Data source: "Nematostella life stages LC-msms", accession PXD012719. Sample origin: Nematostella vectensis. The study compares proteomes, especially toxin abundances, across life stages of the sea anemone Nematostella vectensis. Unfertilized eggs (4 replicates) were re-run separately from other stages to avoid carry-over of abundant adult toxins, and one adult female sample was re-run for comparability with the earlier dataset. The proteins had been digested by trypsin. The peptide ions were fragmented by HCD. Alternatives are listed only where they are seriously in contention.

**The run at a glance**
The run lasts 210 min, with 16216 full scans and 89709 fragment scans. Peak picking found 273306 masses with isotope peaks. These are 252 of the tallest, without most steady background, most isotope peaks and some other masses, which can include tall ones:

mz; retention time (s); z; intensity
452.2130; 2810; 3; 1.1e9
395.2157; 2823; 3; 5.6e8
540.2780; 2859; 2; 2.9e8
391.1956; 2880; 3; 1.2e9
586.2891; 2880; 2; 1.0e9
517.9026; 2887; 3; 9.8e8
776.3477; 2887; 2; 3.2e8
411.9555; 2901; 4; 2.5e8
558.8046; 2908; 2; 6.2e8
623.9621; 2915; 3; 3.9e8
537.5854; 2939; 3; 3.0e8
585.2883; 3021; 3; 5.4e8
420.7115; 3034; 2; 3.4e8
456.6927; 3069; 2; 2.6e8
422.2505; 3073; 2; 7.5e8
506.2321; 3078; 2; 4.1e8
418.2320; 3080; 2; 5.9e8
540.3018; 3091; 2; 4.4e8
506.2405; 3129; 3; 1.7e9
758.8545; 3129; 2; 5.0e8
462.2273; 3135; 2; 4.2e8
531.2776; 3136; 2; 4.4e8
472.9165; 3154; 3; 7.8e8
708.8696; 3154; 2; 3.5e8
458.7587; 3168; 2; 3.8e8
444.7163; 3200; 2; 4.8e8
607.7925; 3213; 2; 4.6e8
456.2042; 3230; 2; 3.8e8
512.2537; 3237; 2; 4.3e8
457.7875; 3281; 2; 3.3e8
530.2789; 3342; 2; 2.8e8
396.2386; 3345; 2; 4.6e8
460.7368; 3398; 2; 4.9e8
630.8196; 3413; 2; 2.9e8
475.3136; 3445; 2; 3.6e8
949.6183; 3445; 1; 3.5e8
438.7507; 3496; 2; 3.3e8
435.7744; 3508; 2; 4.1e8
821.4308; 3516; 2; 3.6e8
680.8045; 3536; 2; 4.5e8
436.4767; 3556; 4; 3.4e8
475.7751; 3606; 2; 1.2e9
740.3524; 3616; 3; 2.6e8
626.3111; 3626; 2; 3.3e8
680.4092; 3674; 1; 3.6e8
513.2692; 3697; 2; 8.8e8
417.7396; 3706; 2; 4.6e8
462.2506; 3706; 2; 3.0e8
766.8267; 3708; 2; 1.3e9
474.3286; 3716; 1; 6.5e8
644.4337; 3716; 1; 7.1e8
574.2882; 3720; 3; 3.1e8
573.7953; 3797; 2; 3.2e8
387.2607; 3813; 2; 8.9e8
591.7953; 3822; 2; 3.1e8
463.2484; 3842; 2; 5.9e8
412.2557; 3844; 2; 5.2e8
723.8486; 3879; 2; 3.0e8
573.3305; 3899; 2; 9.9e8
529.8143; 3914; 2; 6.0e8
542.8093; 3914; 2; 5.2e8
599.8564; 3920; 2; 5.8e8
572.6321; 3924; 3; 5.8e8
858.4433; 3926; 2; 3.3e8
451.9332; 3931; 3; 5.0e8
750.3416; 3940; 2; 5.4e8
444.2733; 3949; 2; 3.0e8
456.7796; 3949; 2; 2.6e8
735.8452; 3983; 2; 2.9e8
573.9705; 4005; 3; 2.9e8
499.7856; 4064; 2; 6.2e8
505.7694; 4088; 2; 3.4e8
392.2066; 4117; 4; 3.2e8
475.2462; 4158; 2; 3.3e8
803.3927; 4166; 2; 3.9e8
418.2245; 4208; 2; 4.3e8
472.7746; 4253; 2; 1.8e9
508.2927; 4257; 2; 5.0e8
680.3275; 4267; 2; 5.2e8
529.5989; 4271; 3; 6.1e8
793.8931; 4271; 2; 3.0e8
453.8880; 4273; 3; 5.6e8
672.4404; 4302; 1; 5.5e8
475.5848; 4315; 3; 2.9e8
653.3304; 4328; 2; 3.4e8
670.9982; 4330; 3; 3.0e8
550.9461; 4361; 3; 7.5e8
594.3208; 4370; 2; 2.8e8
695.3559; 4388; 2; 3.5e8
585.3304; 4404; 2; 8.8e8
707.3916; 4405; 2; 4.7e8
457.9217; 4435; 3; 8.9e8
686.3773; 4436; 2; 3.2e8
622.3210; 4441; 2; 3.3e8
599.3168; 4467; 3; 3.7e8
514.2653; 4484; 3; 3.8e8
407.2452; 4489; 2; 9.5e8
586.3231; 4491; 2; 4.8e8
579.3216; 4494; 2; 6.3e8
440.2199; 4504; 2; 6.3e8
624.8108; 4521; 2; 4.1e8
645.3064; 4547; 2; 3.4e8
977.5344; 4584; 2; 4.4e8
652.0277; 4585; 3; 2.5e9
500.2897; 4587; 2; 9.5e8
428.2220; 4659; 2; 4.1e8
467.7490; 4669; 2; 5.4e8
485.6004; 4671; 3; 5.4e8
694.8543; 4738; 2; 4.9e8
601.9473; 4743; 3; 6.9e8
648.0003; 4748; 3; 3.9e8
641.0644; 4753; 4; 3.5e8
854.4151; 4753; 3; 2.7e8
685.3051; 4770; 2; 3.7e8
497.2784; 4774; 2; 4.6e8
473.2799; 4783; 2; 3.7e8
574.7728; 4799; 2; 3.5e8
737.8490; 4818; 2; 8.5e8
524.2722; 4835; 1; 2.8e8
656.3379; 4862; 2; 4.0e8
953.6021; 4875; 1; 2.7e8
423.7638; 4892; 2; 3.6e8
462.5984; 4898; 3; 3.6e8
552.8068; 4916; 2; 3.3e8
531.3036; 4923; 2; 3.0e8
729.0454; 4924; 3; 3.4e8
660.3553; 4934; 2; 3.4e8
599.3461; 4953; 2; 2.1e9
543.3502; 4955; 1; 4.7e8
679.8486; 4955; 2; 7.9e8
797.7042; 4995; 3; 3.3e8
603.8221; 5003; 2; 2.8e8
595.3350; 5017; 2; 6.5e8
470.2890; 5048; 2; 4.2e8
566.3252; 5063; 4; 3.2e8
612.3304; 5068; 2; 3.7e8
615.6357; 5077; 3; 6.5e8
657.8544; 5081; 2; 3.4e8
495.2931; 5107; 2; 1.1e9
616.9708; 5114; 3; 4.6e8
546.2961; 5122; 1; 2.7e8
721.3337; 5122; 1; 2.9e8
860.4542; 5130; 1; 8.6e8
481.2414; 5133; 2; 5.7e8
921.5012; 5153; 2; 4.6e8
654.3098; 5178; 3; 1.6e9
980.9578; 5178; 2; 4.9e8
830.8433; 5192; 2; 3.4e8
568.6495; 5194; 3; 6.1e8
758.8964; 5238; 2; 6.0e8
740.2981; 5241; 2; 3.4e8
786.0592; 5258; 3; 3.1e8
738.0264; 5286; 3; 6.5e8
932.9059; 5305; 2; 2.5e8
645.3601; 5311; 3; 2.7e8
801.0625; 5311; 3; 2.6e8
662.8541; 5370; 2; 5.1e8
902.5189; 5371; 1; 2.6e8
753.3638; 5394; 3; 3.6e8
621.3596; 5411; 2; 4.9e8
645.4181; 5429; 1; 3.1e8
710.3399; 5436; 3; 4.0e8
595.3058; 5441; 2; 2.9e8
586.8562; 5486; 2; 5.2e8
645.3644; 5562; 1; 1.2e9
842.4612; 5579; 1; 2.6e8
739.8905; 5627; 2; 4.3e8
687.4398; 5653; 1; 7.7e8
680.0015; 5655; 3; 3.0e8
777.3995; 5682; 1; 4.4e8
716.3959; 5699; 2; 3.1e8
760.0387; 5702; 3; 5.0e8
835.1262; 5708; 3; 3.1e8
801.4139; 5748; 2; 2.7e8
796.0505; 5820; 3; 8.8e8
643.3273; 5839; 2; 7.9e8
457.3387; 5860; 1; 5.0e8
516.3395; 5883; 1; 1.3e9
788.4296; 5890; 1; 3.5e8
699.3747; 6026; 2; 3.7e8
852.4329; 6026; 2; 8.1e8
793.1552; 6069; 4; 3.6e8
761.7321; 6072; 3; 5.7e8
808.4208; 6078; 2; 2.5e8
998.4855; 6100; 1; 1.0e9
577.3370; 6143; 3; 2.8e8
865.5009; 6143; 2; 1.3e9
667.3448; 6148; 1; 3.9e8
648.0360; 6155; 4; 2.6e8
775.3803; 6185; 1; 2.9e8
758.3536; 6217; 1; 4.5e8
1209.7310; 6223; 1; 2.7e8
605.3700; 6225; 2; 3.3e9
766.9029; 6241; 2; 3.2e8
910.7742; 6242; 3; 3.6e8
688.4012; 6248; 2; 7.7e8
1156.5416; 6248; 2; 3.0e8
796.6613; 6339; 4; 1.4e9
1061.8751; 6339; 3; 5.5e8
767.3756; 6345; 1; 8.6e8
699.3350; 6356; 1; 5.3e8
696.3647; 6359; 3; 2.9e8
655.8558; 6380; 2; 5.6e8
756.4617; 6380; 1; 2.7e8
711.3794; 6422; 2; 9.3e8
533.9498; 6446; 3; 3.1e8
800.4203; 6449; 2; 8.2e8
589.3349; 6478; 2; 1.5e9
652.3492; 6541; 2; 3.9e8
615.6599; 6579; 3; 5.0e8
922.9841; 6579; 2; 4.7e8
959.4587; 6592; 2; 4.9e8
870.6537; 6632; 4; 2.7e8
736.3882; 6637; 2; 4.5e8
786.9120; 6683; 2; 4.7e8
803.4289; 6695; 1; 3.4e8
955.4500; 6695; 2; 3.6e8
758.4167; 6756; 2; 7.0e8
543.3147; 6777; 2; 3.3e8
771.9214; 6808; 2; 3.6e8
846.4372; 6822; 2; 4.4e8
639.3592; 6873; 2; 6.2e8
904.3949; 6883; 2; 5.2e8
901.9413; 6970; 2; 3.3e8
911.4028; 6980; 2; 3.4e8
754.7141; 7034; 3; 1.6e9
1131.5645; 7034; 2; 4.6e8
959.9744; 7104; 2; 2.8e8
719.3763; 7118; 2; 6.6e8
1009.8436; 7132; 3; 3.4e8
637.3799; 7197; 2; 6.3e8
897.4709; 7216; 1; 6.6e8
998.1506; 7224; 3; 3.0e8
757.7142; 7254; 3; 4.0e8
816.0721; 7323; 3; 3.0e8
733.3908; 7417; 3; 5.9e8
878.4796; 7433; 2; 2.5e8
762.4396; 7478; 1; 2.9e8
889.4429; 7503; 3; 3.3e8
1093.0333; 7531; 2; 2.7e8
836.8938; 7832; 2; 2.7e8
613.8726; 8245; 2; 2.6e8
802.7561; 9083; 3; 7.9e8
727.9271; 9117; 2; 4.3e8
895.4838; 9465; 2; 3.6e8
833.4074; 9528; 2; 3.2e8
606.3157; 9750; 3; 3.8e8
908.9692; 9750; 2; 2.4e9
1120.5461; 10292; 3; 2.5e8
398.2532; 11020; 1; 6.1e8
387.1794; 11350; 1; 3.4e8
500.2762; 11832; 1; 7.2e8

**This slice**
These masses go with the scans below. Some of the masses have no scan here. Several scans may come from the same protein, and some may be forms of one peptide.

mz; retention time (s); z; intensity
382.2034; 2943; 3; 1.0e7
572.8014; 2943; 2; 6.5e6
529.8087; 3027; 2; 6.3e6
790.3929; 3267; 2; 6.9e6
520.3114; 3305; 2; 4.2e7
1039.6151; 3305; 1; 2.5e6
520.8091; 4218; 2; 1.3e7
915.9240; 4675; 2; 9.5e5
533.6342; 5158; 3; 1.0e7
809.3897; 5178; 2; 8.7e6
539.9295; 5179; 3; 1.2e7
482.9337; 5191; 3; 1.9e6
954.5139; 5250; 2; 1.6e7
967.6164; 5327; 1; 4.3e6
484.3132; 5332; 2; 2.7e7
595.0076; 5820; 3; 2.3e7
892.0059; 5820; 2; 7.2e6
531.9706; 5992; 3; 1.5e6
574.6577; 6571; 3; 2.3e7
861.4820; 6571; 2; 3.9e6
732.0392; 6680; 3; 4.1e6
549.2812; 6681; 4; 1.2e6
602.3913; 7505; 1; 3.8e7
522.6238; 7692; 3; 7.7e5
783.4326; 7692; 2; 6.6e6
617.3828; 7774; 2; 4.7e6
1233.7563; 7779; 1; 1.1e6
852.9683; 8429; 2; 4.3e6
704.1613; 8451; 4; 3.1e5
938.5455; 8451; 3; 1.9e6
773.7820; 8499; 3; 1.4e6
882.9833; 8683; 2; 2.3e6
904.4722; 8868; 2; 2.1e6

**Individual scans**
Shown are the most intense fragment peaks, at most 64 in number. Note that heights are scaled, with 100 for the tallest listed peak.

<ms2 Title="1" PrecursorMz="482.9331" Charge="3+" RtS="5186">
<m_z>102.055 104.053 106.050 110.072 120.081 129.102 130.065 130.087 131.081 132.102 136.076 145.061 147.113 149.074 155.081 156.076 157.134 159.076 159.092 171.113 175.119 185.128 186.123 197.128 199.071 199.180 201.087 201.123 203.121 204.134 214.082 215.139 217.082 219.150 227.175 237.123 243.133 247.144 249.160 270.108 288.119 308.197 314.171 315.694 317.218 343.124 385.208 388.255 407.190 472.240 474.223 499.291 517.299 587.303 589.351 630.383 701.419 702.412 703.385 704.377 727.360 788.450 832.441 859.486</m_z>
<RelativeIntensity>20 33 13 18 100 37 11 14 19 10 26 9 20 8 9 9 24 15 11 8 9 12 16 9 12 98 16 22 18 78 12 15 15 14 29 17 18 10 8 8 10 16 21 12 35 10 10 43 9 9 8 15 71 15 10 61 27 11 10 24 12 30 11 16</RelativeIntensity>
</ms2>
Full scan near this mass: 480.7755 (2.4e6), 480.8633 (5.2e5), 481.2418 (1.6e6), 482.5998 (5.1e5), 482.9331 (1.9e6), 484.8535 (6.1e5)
Interpretation: LIGSSEASAIEAIGK via the M+1 peak 99%
Peak annotations:
199.18: a2
204.13: y2
517.30: y5
630.38: y6
388.26: y4
129.10: y1-H2O
317.22: y3
788.45: y8
227.18: b2
701.42: y7
157.13: internal AI-CO
314.17: internal AIE
147.11: y1
102.06: E immonium
131.08: internal AS-CO
243.13: internal IE
859.49: y9
186.12: y2-H2O
201.09: internal EA
159.08: internal AS
217.08: internal SE
499.29: y5-H2O
215.14: internal IE-CO
587.30: b6
130.09: y1-NH3
185.13: internal AI
199.07: internal SE-H2O
315.69: y6(2+)
727.36: b8-H2O
385.21: internal AIEA
288.12: internal SEA
145.06: internal GS
171.11: internal IG
270.11: internal SEA-H2O

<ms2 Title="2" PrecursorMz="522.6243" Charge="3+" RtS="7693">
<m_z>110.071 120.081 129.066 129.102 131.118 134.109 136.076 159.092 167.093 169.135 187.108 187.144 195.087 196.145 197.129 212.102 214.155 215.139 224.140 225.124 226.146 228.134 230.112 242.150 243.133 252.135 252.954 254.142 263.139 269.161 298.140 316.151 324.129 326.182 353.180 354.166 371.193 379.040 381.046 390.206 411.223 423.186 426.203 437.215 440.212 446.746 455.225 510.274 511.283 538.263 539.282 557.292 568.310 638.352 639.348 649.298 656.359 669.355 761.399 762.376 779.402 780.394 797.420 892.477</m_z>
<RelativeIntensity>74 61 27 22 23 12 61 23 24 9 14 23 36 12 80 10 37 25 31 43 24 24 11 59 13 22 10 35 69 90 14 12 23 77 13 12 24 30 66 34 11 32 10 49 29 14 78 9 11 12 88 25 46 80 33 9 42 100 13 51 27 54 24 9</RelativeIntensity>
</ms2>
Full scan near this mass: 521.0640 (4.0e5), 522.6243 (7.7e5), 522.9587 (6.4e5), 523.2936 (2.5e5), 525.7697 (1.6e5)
Interpretation: QIESVVLQTLEGHL 99%
Peak annotations:
669.36: y6
269.16: y2
539.28: b5-H2O
638.35: b6-H2O
197.13: internal TL-H2O
455.23: y4
326.18: y3
110.07: H immonium
242.15: b2
780.39: y7-NH3
437.22: y4-H2O
568.31: y5
225.12: b2-NH3
656.36: b6
214.16: a2
195.09: internal GH
390.21: y7-H2O(2+)
224.14: b2-H2O
440.21: b4-H2O
779.40: y7-H2O
557.29: b5
215.14: internal TL
167.09: internal GH-CO
797.42: y7
371.19: b3
324.13: internal EGH
187.14: internal TL-CO
187.11: internal SV
298.14: internal ESV-H2O
446.75: y8-H2O(2+)
243.13: internal IE
353.18: b3-H2O
354.17: b3-NH3
316.15: internal ESV
230.11: internal QT
212.10: internal QT-H2O

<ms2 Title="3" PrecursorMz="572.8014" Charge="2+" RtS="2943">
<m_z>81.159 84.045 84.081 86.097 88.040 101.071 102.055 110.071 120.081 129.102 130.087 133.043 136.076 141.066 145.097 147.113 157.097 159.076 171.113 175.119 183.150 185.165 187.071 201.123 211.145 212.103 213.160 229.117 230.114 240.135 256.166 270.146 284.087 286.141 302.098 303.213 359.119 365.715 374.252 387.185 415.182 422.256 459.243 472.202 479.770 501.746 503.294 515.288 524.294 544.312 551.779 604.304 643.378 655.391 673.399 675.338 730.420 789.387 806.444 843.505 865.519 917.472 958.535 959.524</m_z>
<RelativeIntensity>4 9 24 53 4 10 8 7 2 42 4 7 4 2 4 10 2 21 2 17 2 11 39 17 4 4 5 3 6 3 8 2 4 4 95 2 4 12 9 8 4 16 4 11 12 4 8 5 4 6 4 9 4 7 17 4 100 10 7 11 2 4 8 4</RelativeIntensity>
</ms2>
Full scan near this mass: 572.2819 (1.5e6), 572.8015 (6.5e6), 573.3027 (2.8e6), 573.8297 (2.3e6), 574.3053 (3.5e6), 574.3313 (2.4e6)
Interpretation: DADIGVAEAKR 99%
Peak annotations:
730.42: y7
302.10: b3
86.10: L/I immonium
129.10: internal GV-CO
187.07: b2
84.08: K-NH3 immonium
159.08: a2
175.12: y1
673.40: y6
201.12: internal DI-CO
422.26: y8(2+)
365.72: y7(2+)
479.77: y9(2+)
843.51: y8
472.20: b5
84.05: E-H2O immonium
374.25: y3
102.06: E immonium
958.54: y9
387.19: a4
503.29: y4
655.39: y6-H2O
515.29: y10(2+)
415.18: b4
286.14: internal DIG
284.09: b3-H2O
88.04: a1
229.12: internal DI
157.10: internal GV
171.11: internal IG
303.21: y2

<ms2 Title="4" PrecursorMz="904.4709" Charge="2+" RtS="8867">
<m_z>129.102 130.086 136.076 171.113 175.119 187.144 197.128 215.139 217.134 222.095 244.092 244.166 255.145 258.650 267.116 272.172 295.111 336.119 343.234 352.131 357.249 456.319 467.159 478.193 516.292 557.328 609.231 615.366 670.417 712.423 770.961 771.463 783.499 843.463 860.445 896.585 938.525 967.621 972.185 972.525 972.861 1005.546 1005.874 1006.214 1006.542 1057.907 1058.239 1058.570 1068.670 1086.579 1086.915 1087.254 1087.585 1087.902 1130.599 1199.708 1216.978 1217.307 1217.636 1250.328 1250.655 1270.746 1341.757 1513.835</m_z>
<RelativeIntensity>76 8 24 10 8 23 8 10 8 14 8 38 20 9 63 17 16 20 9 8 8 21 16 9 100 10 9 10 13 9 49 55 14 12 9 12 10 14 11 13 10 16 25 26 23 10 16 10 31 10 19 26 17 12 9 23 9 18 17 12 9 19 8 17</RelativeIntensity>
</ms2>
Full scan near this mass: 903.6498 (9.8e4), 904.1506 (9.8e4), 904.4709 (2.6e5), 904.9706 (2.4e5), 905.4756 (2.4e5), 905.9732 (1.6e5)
Interpretation: MYGDAAMTALILEALPK 99%
Peak annotations:
129.10: y1-H2O
267.12: a2
244.17: y2
1068.67: y10
136.08: Y immonium
1199.71: y11
336.12: internal YGD
1270.75: y12
1513.84: y15
467.16: b4
295.11: b2
967.62: y9
783.50: y7
670.42: y6
896.59: y8
557.33: y5
609.23: b6
357.25: y3
130.09: y1-NH3
352.13: b3
244.09: internal GDA

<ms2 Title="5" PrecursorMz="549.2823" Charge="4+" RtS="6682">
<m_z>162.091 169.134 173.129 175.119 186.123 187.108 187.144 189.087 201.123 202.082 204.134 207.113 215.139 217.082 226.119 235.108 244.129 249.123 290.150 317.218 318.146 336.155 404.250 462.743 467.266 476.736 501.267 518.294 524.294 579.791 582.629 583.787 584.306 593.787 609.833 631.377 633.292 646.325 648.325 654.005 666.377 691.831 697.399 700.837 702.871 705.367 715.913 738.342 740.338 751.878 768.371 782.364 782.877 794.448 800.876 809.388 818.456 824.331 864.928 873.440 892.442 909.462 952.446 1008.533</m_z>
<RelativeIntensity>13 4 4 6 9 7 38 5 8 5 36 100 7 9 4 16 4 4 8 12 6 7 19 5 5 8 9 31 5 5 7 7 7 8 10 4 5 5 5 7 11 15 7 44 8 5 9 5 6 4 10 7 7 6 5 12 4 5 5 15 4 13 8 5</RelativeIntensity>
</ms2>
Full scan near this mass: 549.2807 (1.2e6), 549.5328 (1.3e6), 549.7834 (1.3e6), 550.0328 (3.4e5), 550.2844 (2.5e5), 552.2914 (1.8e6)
Interpretation: SFTIKDIEDHVDYLNSLGK 99%
Peak annotations:
207.11: a2
700.84: b12(2+)
187.14: internal TI-CO
204.13: y2
518.29: y5
404.25: y4
235.11: b2
873.44: y15(2+)
691.83: b12-H2O(2+)
909.46: y8
809.39: y14(2+)
317.22: y3
501.27: y5-NH3
186.12: y2-H2O
201.12: internal SL
593.79: b10(2+)
336.16: b3
654.01: y17(3+)
187.11: y2-NH3
582.63: y15(3+)
215.14: internal TI
782.36: b13(2+)
318.15: b3-H2O
1008.53: y9
800.88: y14-NH3(2+)
864.93: y15-NH3(2+)
202.08: internal NS
173.13: internal SL-CO
631.38: y6
892.44: y8-NH3
244.13: internal KD
249.12: internal FT
751.88: y13(2+)

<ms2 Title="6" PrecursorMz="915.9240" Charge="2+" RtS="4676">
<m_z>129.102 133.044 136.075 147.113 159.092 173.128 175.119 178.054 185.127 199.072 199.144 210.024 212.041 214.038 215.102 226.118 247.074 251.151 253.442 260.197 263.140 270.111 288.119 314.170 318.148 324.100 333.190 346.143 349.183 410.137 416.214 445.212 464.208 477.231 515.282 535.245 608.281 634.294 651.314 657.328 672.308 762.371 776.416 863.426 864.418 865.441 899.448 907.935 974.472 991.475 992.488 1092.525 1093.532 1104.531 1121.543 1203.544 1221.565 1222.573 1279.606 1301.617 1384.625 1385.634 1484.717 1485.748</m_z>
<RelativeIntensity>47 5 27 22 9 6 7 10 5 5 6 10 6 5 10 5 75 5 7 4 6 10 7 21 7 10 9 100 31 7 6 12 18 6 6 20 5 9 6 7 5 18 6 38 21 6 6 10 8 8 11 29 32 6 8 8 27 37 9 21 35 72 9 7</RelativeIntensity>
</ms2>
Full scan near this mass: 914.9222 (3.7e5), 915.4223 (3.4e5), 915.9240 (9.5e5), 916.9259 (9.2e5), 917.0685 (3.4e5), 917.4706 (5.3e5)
Interpretation: MDVVYETQTNIADSSR via the M+2 peak 99%
Peak annotations:
346.14: b3
247.07: b2
1385.63: y12 isotope
863.43: y8
1222.57: y11 isotope
1384.63: y12
1093.53: y10 isotope
349.18: y3
1092.53: y10
1221.57: y11
136.08: Y immonium
314.17: internal DVV
535.25: y5
762.37: y7
464.21: y4
445.21: b4
215.10: internal DV
1203.54: y11-H2O
991.48: y9
175.12: y1
318.15: a3
263.14: internal VY
477.23: internal DVVY
199.14: internal VV
608.28: b5
185.13: internal IA

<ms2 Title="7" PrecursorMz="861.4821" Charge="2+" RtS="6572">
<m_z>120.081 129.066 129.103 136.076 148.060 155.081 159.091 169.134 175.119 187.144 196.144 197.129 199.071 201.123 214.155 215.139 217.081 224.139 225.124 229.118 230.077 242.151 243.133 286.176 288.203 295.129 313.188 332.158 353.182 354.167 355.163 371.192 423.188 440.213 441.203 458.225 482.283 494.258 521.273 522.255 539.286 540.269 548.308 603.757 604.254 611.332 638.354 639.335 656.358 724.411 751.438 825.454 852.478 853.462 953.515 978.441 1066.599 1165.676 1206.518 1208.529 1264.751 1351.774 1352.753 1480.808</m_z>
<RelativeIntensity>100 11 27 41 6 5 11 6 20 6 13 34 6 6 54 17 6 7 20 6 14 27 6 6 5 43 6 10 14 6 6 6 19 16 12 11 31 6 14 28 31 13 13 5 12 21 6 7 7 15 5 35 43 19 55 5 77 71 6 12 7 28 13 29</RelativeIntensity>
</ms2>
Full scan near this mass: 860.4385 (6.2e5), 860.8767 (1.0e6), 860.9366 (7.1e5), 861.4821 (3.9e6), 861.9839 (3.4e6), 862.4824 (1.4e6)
Relative to scan 2, this peptide measures about 156.10 Da heavier. The peaks in common include scan 2's b2, b3 and b6. Shifted by that mass: scan 2's y3 to 482.28 (y4 here), y4 to 611.33 (y5 here), y5 to 724.41 (y6 here), y6 to 825.45 (y7 here), y7 to 953.52 (y8 here).
Interpretation: QIESVVLQTLEGHLR 99%
Peak annotations:
1066.60: y9
1165.68: y10
953.52: y8
214.16: a2
852.48: precursor-H2O(2+)
825.45: y7
197.13: internal TL-H2O
482.28: y4
539.29: b5-H2O
1480.81: y13
1351.77: y12
242.15: b2
611.33: y5
175.12: y1
225.12: b2-NH3
215.14: internal TL
440.21: b4-H2O
724.41: y6
353.18: b3-H2O
540.27: b5-NH3
441.20: b4-NH3
458.23: b4
1264.75: y11
224.14: b2-H2O
639.34: b6-NH3
656.36: b6
638.35: b6-H2O
371.19: b3
286.18: internal SVV
354.17: b3-NH3
243.13: internal IE
187.14: internal TL-CO
217.08: internal ES
199.07: internal ES-H2O
288.20: y2
751.44: b7-H2O

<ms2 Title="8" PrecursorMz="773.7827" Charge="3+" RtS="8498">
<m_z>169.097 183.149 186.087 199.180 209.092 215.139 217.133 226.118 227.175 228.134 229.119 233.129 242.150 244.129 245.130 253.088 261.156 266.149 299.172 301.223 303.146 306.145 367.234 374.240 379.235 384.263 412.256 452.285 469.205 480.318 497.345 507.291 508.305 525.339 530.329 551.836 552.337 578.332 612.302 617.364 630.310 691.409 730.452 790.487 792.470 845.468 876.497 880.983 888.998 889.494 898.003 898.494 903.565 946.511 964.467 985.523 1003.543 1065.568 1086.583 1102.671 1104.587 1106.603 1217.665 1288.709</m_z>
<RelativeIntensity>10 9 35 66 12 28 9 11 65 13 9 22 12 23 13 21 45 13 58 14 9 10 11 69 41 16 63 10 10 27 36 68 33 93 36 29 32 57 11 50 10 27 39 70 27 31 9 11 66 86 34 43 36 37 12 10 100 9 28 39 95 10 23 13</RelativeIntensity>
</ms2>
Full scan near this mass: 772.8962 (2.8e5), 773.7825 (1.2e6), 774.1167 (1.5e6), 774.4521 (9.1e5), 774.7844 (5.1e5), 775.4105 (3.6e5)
Interpretation: LLGQLPPAIQALTGTDLSGVLNK 99%
Peak annotations:
1003.54: y10
1104.59: y11
525.34: b5
889.49: y18-NH3(2+)
790.49: b8
374.24: y3
507.29: internal PPAIQ
199.18: a2
889.00: y18-H2O(2+)
227.18: b2
412.26: b4
299.17: internal LGQ
578.33: internal PPAIQA
617.36: y6
261.16: y2
379.24: internal LPPA
730.45: y7
1102.67: b11
946.51: y9
497.35: a5
530.33: y5
903.57: b9
186.09: internal GQ
898.00: y18(2+)
845.47: y8
1086.58: y11-H2O
215.14: internal LT
244.13: y2-NH3
1217.67: y12
384.26: a4
1288.71: y13
266.15: internal PPA
228.13: internal LN
242.15: internal QL
985.52: y10-H2O
169.10: internal PA
229.12: internal DL

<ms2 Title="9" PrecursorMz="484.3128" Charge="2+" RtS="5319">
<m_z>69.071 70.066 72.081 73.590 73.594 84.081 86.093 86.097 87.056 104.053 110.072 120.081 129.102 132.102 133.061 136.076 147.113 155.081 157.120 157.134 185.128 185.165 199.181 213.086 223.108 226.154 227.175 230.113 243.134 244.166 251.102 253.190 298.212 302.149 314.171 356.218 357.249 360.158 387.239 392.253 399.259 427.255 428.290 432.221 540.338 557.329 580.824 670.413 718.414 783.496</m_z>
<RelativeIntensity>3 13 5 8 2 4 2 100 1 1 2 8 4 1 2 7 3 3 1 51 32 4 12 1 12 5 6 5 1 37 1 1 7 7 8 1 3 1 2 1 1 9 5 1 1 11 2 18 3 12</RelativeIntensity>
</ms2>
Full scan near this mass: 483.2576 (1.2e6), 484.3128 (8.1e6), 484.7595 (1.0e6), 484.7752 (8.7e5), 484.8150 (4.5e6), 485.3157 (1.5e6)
Against scan 4, this peptide measures about 840.32 Da lighter. Shared peaks include that scan's y2, y3, y5, y6 and y7.
Interpretation: ALILEALPK 99%
Peak annotations:
86.10: L/I immonium
157.13: a2
244.17: y2
185.13: b2
670.41: y6
70.07: P immonium
199.18: internal LI-CO
783.50: y7
557.33: y5
427.26: internal ILEA
314.17: internal LEA
298.21: b3
227.18: internal LI
428.29: y4
226.15: y2-H2O
84.08: K-NH3 immonium
129.10: y1-H2O
357.25: y3
147.11: y1
356.22: internal ILE
243.13: internal LE
540.34: b5
392.25: y7(2+)

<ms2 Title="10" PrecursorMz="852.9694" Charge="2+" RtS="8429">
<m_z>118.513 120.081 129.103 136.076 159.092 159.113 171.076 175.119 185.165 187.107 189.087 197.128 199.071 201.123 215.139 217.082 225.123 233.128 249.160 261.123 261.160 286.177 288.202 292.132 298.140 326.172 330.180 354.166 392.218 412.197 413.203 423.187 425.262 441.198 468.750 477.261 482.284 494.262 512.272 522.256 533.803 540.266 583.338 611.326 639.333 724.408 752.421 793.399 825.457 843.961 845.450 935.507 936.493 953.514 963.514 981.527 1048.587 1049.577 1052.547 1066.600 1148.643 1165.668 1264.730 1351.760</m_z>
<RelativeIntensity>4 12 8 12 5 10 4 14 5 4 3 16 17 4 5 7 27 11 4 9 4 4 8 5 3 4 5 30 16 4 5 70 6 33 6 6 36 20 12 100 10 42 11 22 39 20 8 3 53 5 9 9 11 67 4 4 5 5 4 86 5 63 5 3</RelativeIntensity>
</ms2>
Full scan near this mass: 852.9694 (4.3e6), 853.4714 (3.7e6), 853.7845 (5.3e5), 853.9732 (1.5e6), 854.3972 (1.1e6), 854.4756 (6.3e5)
Relative to scan 7, this peptide measures about 17.03 Da lighter. Recurring here: scan 7's y5, y6, y7, y8, y9, y10, y11 and y12. Moved by the same mass: that scan's b2 to 225.12, b3 to 354.17, b4 to 441.20, b6 to 639.33.
Interpretation: (pyro)-QIESVVLQTLEGHLR 99%
Peak annotations:
522.26: b5-H2O
1066.60: y9
423.19: b4-H2O
953.51: y8
1165.67: y10
825.46: y7
540.27: b5
639.33: b6
482.28: y4
441.20: b4
354.17: b3
225.12: b2
611.33: y5
724.41: y6
199.07: internal ES-H2O
197.13: a2
175.12: y1
512.27: a5
583.34: y10(2+)
936.49: y8-NH3
533.80: y9(2+)
159.11: internal SV-CO
935.51: y8-H2O
288.20: y2
752.42: b7
217.08: internal ES
425.26: y3
477.26: y8(2+)
468.75: y8-NH3(2+)
1049.58: y9-NH3
843.96: precursor-H2O(2+)
1264.73: y11
1048.59: y9-H2O
1148.64: y10-NH3
215.14: internal TL
413.20: a4
187.11: internal SV
326.17: a3
286.18: internal SVV
963.51: b9-H2O
981.53: b9
1351.76: y12
189.09: internal ES-CO

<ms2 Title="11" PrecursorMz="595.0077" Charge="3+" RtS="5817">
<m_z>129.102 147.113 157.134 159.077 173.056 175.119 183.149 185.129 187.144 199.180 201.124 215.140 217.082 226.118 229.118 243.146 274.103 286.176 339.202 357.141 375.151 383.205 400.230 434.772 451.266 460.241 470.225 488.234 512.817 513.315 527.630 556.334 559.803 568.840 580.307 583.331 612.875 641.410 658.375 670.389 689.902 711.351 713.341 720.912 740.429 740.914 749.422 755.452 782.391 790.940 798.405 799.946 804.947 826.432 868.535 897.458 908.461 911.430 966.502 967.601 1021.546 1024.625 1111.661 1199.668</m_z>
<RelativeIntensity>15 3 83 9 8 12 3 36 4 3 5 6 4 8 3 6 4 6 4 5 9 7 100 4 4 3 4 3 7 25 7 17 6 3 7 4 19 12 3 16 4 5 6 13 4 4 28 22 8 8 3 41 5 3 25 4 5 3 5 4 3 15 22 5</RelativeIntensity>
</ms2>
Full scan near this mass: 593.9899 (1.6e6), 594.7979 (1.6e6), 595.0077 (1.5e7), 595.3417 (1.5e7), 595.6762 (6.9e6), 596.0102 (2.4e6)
Interpretation: ALTGTDLSGVLNKIPGAR 99%
Peak annotations:
400.23: y4
157.13: a2
799.95: y16(2+)
185.13: b2
749.42: y15(2+)
868.54: y8
513.32: y5
755.45: y7
1111.66: y11
612.88: y12(2+)
556.33: y11(2+)
670.39: y13(2+)
1024.63: y10
720.91: y14(2+)
175.12: y1
641.41: y6
159.08: internal TG
375.15: internal TGTD
226.12: internal PGA
790.94: y16-H2O(2+)
383.21: y4-NH3
512.82: y10(2+)
286.18: b3
215.14: internal LT
243.15: internal NK
804.95: b17(2+)
201.12: internal LS
339.20: internal IPGA
434.77: y8(2+)
274.10: internal GTD
217.08: internal TD
187.14: internal LT-CO
967.60: y9
798.41: b9-H2O
229.12: internal DL

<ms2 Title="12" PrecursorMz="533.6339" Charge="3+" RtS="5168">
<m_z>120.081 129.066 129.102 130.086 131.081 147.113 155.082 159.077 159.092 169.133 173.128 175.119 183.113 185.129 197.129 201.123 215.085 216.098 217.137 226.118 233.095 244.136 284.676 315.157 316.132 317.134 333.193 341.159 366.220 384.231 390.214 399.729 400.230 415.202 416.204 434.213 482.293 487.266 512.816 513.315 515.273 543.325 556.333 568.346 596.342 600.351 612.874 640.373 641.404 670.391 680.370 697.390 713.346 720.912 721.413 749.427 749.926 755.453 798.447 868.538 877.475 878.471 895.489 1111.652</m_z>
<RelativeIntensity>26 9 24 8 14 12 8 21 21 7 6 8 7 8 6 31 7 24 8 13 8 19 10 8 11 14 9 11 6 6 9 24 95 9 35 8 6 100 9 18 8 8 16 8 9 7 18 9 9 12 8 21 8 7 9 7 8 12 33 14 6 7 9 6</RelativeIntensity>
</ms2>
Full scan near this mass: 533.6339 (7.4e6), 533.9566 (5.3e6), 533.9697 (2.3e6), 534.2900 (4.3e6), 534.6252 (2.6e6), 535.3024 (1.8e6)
Relative to scan 11, the neutral mass is about 184.12 Da lighter. The peaks in common include that scan's y8, y10(2+), y11, y11(2+), y12(2+), y13(2+), y14(2+) and y15(2+).
Interpretation: TGTDLSGVLNKIPGAR 99%
Peak annotations:
400.23: y4
159.08: b2
612.87: y12(2+)
513.32: y5
556.33: y11(2+)
131.08: a2
868.54: y8
226.12: internal PGA
755.45: y7
670.39: y13(2+)
512.82: y10(2+)
721.41: y14(2+) isotope
641.40: y6
175.12: y1
749.93: y15(2+) isotope
713.35: b8-H2O
720.91: y14(2+)
749.43: y15(2+)
1111.65: y11

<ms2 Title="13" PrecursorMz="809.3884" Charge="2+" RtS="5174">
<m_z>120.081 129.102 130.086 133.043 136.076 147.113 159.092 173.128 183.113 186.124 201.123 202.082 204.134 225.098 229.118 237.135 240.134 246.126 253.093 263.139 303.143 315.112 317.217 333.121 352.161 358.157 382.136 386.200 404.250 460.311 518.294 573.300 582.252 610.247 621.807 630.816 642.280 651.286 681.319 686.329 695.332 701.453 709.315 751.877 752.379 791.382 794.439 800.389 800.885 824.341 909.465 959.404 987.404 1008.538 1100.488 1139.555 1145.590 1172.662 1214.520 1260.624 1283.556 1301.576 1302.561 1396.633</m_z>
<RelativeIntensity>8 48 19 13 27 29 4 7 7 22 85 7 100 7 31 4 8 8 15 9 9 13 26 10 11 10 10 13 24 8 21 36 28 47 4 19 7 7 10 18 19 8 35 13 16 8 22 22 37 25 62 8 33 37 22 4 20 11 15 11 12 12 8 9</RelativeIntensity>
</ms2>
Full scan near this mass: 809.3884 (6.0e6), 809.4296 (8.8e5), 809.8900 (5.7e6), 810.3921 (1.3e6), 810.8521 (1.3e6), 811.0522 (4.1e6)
Against scan 5, the neutral mass is about 576.34 Da lighter. Shared peaks include that scan's y2, y3, y4, y5, y8, y9 and y13(2+).
Interpretation: DIEDHVDYLNSLGK 99%
Peak annotations:
204.13: y2
201.12: a2
909.47: y8
129.10: y1-H2O
610.25: b5
1008.54: y9
800.89: precursor-NH3(2+)
573.30: y10(2+)
709.32: b6
987.40: b8
229.12: b2
147.11: y1
582.25: a5
136.08: Y immonium
317.22: y3
824.34: b7
404.25: y4
794.44: y7
1100.49: b9
186.12: y2-H2O
800.39: precursor-H2O(2+)
518.29: y5
1145.59: y10
630.82: y11(2+)
695.33: y12(2+)
130.09: y1-NH3
686.33: y12-H2O(2+)
752.38: y13(2+) isotope
1214.52: b10
253.09: internal DH
751.88: y13(2+)
1301.58: b11
1283.56: b11-H2O
352.16: internal DHV
1260.62: y11
358.16: b3
382.14: internal EDH
681.32: a6
1396.63: b12-H2O
959.40: a8
225.10: internal DH-CO
651.29: b11(2+)
202.08: internal NS
642.28: b11-H2O(2+)
621.81: y11-H2O(2+)
237.14: internal HV

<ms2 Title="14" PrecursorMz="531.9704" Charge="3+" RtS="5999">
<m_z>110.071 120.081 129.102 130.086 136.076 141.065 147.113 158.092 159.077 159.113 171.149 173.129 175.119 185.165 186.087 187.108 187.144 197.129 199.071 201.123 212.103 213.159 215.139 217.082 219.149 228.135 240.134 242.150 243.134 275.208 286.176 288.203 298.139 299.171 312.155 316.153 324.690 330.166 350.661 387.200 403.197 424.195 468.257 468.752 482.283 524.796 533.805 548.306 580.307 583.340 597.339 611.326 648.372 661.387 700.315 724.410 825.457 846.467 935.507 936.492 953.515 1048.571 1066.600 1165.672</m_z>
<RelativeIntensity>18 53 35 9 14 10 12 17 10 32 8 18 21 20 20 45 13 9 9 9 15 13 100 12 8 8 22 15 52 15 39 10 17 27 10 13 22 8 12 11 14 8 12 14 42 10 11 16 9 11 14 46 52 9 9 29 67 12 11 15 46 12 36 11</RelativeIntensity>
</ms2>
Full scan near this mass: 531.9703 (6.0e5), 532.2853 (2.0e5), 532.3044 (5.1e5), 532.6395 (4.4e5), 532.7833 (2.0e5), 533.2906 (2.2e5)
Compared with scan 7, this peptide measures about 128.06 Da lighter. Recurring here: scan 7's y2, y4, y5, y6, y7, y8, y9 and y10. Shifted by that mass: that scan's b3 to 243.13 (b2 here), b4 to 330.17 (b3 here).
Interpretation: IESVVLQTLEGHLR 99%
Peak annotations:
215.14: a2
825.46: y7
243.13: b2
953.52: y8
611.33: y5
187.11: internal SV
482.28: y4
286.18: internal SVV
1066.60: y9
159.11: internal SV-CO
724.41: y6
175.12: y1
185.17: internal VL-CO
110.07: H immonium
158.09: y1-NH3
298.14: internal ESV-H2O
242.15: internal LQ
936.49: y8-NH3
468.75: y8-NH3(2+)
316.15: internal ESV
213.16: internal VL
217.08: internal ES
468.26: y8-H2O(2+)
533.81: y9(2+)
583.34: y10(2+)
1165.67: y10
935.51: y8-H2O
524.80: y9-H2O(2+)
288.20: y2
312.16: b3-H2O
199.07: internal ES-H2O
330.17: b3

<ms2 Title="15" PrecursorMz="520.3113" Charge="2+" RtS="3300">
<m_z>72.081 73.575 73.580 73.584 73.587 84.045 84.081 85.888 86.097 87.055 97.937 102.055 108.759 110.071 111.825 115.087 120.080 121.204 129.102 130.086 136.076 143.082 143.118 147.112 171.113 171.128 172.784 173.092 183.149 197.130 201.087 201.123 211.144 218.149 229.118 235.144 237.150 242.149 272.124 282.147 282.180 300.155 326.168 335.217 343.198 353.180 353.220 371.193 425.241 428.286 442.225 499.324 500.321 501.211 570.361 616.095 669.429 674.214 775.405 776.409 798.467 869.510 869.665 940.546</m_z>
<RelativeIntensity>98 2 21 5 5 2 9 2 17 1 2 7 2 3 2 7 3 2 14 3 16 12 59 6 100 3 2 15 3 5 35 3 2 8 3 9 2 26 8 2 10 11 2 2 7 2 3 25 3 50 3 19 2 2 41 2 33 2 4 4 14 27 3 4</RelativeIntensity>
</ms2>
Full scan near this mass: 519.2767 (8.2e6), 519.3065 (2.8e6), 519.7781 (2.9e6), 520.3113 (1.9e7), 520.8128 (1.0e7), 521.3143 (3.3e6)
Interpretation: VAAEVAAPLAK 99%
Peak annotations:
171.11: b2
72.08: V immonium
143.12: a2
428.29: y4
570.36: y6
201.09: internal AE
669.43: y7
869.51: y9
242.15: b3
371.19: b4
499.32: y5
86.10: L/I immonium
173.09: internal AE-CO
798.47: y8
129.10: y1-H2O
143.08: internal AA
300.16: internal AEV
282.18: internal APL
84.08: K-NH3 immonium
272.12: internal AAE
218.15: y2
115.09: internal AA-CO
102.06: E immonium
343.20: a4
147.11: y1
940.55: y10
353.22: internal AAPL
183.15: internal PL-CO
229.12: internal EV
130.09: y1-NH3
201.12: y2-NH3
335.22: y7(2+)
211.14: internal PL
353.18: b4-H2O
282.15: internal AEV-H2O
84.05: E-H2O immonium

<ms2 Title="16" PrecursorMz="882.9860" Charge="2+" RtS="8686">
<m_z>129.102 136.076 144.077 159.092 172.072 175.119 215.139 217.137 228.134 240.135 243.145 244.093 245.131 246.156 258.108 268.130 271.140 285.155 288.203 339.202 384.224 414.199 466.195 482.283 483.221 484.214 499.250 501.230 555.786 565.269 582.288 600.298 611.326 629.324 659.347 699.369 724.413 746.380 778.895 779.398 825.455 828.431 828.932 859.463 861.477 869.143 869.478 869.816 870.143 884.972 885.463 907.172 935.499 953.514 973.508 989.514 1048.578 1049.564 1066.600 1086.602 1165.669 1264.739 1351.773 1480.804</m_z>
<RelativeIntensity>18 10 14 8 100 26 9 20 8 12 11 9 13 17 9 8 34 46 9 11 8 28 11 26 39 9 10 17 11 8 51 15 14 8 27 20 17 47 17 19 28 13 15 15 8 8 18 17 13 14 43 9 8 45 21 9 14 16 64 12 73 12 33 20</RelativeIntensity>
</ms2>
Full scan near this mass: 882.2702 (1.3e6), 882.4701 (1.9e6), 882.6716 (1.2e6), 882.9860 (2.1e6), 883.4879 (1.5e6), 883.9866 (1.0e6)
Compared with scan 7, this peptide measures about 43.01 Da heavier. The peaks in common include that scan's y6, y7, y8, y9, y10, y11, y12 and y13. Shifted by that mass: that scan's b2 to 285.16, b3 to 414.20, b4 to 501.23, b6 to 699.37.
Interpretation: (carb)-QIESVVLQTLEGHLR 90%
Peak annotations:
172.07: b1
1165.67: y10
1066.60: y9
582.29: b5-H2O
285.16: b2
953.51: y8
483.22: b4-H2O
1351.77: y12
414.20: b3
825.46: y7
175.12: y1
482.28: y4
699.37: b6
1480.80: y13
501.23: b4
724.41: y6
1049.56: y9-NH3
600.30: b5
611.33: y5
144.08: a1
1264.74: y11
215.14: internal TL
288.20: y2
268.13: b2-NH3
935.50: y8-H2O

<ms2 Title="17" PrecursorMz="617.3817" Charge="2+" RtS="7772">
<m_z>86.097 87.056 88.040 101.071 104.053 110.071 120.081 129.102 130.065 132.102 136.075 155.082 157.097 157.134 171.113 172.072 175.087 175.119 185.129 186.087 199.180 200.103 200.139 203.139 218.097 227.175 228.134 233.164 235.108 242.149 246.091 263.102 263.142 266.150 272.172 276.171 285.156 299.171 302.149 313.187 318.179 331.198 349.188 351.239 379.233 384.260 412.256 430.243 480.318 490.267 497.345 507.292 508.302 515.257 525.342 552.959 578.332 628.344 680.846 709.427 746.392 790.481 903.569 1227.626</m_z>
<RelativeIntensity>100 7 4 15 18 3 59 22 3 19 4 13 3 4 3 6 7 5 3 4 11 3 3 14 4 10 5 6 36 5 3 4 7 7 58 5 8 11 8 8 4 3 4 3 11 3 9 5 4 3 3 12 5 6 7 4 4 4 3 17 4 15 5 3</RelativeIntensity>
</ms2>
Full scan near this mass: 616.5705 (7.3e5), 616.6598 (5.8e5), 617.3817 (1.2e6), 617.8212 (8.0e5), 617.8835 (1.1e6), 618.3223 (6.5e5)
Compared with scan 8, this peptide measures about 1085.58 Da lighter. The peaks in common include scan 8's b2, b4, b5, b8 and b9.
Interpretation: LLGQLPPAIQAL 99%
Peak annotations:
86.10: L/I immonium
132.10: y1
709.43: y7
790.48: b8
101.07: Q immonium
203.14: y2
507.29: internal PPAIQ
199.18: a2
379.23: internal LPPA
299.17: internal LGQ
227.18: b2
412.26: b4
313.19: y3-H2O
266.15: internal PPA
525.34: b5
903.57: b9
578.33: internal PPAIQA
384.26: a4
185.13: y2-H2O
497.35: a5
331.20: y3

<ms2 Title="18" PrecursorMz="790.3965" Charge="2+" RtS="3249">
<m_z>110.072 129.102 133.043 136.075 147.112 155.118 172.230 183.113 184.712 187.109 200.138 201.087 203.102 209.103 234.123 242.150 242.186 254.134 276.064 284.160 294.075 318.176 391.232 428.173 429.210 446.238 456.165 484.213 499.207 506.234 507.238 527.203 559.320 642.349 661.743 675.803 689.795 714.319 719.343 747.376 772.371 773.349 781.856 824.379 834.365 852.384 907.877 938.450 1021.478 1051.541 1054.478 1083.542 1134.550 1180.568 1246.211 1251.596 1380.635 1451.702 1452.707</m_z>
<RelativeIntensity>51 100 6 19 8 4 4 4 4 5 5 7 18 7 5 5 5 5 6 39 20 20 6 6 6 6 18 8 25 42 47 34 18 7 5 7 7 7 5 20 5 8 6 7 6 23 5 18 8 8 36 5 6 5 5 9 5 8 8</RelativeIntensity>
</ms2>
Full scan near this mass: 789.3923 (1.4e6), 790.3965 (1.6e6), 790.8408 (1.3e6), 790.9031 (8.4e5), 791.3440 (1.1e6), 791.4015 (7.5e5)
Interpretation: KAEAELSYELQGNK 90%
Peak annotations:
129.10: y1-H2O
318.18: y3
136.08: Y immonium
938.45: y8
559.32: y5
1021.48: b9
1051.54: y9
1452.71: y13 isotope
147.11: y1
1451.70: y13
642.35: b6
429.21: y4-NH3
1134.55: b10
446.24: y4
1180.57: y10
200.14: b2
183.11: b2-NH3

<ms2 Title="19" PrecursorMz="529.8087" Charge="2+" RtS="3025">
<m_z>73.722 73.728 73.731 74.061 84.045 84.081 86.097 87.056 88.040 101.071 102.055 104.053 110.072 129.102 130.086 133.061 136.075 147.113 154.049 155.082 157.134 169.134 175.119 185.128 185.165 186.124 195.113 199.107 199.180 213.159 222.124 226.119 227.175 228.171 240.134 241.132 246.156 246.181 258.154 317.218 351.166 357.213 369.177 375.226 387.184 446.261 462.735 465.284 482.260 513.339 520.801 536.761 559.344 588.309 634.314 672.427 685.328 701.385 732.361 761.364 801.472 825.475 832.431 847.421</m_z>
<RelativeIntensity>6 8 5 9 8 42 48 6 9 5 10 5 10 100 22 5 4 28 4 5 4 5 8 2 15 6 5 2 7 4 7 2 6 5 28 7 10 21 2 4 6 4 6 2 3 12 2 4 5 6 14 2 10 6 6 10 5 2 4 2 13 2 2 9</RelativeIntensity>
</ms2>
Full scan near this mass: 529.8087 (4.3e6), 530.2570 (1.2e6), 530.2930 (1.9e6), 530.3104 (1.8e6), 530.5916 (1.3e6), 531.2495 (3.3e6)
Interpretation: EKELIAEVK 99%
Peak annotations:
129.10: y1-H2O
86.10: L/I immonium
84.08: K-NH3 immonium
240.13: b2-H2O
147.11: y1
130.09: y1-NH3
246.18: y2
520.80: precursor-H2O(2+)
801.47: y7
446.26: y4
672.43: y6
559.34: y5
102.06: a1
84.05: E-H2O immonium
369.18: b3-H2O
228.17: y2-H2O
482.26: b4-H2O
465.28: y8(2+)
357.21: y3-H2O
387.18: b3
375.23: y3

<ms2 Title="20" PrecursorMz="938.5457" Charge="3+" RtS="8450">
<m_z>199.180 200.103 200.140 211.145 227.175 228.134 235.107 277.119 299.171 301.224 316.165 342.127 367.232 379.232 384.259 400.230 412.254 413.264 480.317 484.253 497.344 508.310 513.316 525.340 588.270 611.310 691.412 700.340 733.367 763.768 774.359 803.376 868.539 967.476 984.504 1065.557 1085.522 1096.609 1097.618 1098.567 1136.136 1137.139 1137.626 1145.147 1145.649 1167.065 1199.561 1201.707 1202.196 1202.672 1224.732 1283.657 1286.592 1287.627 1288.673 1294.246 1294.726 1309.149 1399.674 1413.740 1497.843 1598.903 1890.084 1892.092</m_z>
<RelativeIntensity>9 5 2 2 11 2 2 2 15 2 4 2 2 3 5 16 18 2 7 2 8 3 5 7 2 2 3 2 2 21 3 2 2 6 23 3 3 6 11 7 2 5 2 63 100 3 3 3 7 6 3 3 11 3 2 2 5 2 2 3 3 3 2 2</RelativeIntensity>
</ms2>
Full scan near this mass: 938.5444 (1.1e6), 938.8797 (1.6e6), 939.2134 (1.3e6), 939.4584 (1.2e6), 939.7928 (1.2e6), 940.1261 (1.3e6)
Relative to scan 8, this peptide measures about 494.29 Da heavier. The peaks in common include scan 8's b2, b4 and b5. Shifted by that mass, divided by the ion's charge: that scan's y3 to 868.54 (y8 here), y7 to 1224.73 (y12 here), y10 to 1497.84 (y15 here), y11 to 1598.90 (y16 here), y18(2+) to 1145.15 (y23(2+) here).
Interpretation: LLGQLPPAIQALTGTDLSGVLNKIPGAR 90%
Peak annotations:
1145.65: y23(2+) isotope
1145.15: y23(2+)
412.25: b4
400.23: y4
299.17: internal LGQ
227.18: b2
199.18: a2
497.34: a5
525.34: b5
1096.61: y22(2+)
384.26: a4
513.32: y5
1497.84: y15
1598.90: y16
379.23: internal LPPA
1201.71: y24(2+)
1224.73: y12
508.31: b5-NH3
1136.14: y23-H2O(2+)
1294.25: y26(2+)
868.54: y8

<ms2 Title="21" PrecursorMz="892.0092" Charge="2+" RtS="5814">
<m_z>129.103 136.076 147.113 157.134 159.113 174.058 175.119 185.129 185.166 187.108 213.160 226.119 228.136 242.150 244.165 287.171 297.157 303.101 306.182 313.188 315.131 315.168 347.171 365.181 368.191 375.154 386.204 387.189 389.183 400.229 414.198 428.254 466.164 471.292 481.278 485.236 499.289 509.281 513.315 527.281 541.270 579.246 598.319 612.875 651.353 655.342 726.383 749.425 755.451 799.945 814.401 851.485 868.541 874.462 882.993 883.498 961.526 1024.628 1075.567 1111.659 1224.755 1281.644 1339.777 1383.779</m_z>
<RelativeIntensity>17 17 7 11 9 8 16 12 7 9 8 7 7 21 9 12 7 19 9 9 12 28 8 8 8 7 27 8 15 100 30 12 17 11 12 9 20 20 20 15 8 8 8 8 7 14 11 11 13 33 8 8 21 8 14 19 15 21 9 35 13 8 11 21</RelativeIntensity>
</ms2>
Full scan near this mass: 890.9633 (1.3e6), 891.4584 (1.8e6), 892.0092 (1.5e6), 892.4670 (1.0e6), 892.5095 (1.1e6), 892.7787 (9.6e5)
The same neutral mass as scan 11, in a different charge state and at about the same time. Shared peaks include that scan's y5, y7, y8, y10, y11, y12(2+), y15(2+) and y16(2+).
Interpretation: ALTGTDLSGVLNKIPGAR 99%
Peak annotations:
400.23: y4
1111.66: y11
799.95: y16(2+)
1024.63: y10
868.54: y8
1383.78: b14
513.32: y5
883.50: precursor-NH3(2+)
175.12: y1
882.99: precursor-H2O(2+)
755.45: y7
1224.76: y12
185.13: b2
1339.78: y13
157.13: a2
749.43: y15(2+)
213.16: internal VL
387.19: internal GTDL
612.88: y12(2+)
541.27: b6-H2O
185.17: internal VL-CO
226.12: internal PGA
375.15: internal TGTD
228.14: internal LN

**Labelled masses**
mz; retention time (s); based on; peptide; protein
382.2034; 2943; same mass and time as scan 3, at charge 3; DADIGVAEAKR; Band 7 domain-containing protein (A7SF43)
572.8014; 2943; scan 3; DADIGVAEAKR; Band 7 domain-containing protein (A7SF43)
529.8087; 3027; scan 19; EKELIAEVK; Band 7 domain-containing protein (A7SF43)
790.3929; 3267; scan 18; KAEAELSYELQGNK; Band 7 domain-containing protein (A7SF43)
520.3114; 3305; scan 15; VAAEVAAPLAK; Band 7 domain-containing protein (A7SF43)
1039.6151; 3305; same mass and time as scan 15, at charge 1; VAAEVAAPLAK; Band 7 domain-containing protein (A7SF43)
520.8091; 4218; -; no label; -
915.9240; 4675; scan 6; MDVVYETQTNIADSSR via the M+2 peak; Band 7 domain-containing protein (A7SF43)
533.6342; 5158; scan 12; TGTDLSGVLNKIPGAR; Band 7 domain-containing protein (A7SF43)
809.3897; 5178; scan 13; DIEDHVDYLNSLGK; Band 7 domain-containing protein (A7SF43)
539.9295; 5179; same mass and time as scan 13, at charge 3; DIEDHVDYLNSLGK; Band 7 domain-containing protein (A7SF43)
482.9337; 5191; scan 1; LIGSSEASAIEAIGK via the M+1 peak; Band 7 domain-containing protein (A7SF43)
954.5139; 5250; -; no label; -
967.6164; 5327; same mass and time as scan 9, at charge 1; ALILEALPK; Band 7 domain-containing protein (A7SF43)
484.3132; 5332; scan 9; ALILEALPK; Band 7 domain-containing protein (A7SF43)
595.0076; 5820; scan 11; ALTGTDLSGVLNKIPGAR; Band 7 domain-containing protein (A7SF43)
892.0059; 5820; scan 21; ALTGTDLSGVLNKIPGAR; Band 7 domain-containing protein (A7SF43)
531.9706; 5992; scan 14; IESVVLQTLEGHLR; Band 7 domain-containing protein (A7SF43)
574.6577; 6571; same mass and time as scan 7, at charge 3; QIESVVLQTLEGHLR; Band 7 domain-containing protein (A7SF43)
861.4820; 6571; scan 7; QIESVVLQTLEGHLR; Band 7 domain-containing protein (A7SF43)
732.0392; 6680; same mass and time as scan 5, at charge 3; SFTIKDIEDHVDYLNSLGK; Band 7 domain-containing protein (A7SF43)
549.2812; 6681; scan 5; SFTIKDIEDHVDYLNSLGK; Band 7 domain-containing protein (A7SF43)
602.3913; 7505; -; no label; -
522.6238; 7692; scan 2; QIESVVLQTLEGHL; Band 7 domain-containing protein (A7SF43)
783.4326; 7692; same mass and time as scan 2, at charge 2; QIESVVLQTLEGHL; Band 7 domain-containing protein (A7SF43)
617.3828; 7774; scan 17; LLGQLPPAIQAL; Band 7 domain-containing protein (A7SF43)
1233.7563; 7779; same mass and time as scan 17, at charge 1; LLGQLPPAIQAL; Band 7 domain-containing protein (A7SF43)
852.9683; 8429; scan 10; (pyro)-QIESVVLQTLEGHLR; Band 7 domain-containing protein (A7SF43)
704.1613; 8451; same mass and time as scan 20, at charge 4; LLGQLPPAIQALTGTDLSGVLNKIPGAR; Band 7 domain-containing protein (A7SF43)
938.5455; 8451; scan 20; LLGQLPPAIQALTGTDLSGVLNKIPGAR; Band 7 domain-containing protein (A7SF43)
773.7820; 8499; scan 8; LLGQLPPAIQALTGTDLSGVLNK; Band 7 domain-containing protein (A7SF43)
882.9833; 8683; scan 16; (carb)-QIESVVLQTLEGHLR; Band 7 domain-containing protein (A7SF43)
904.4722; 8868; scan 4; MYGDAAMTALILEALPK; Band 7 domain-containing protein (A7SF43)

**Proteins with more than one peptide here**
- Scans 1, 2, 3, 4, 5, 6, 7, 8, 9, 10, 11, 12, 13, 14, 15, 16, 17, 18, 19, 20 and 21: 18 peptides of Band 7 domain-containing protein (NEMVEDRAFT_v1g189130, A7SF43). These scans cover residues 98-112, 151-169, 178-188, 202-217, 234-247, 279-287, 321-335, 350-377 and 398-425 of its 427 residues.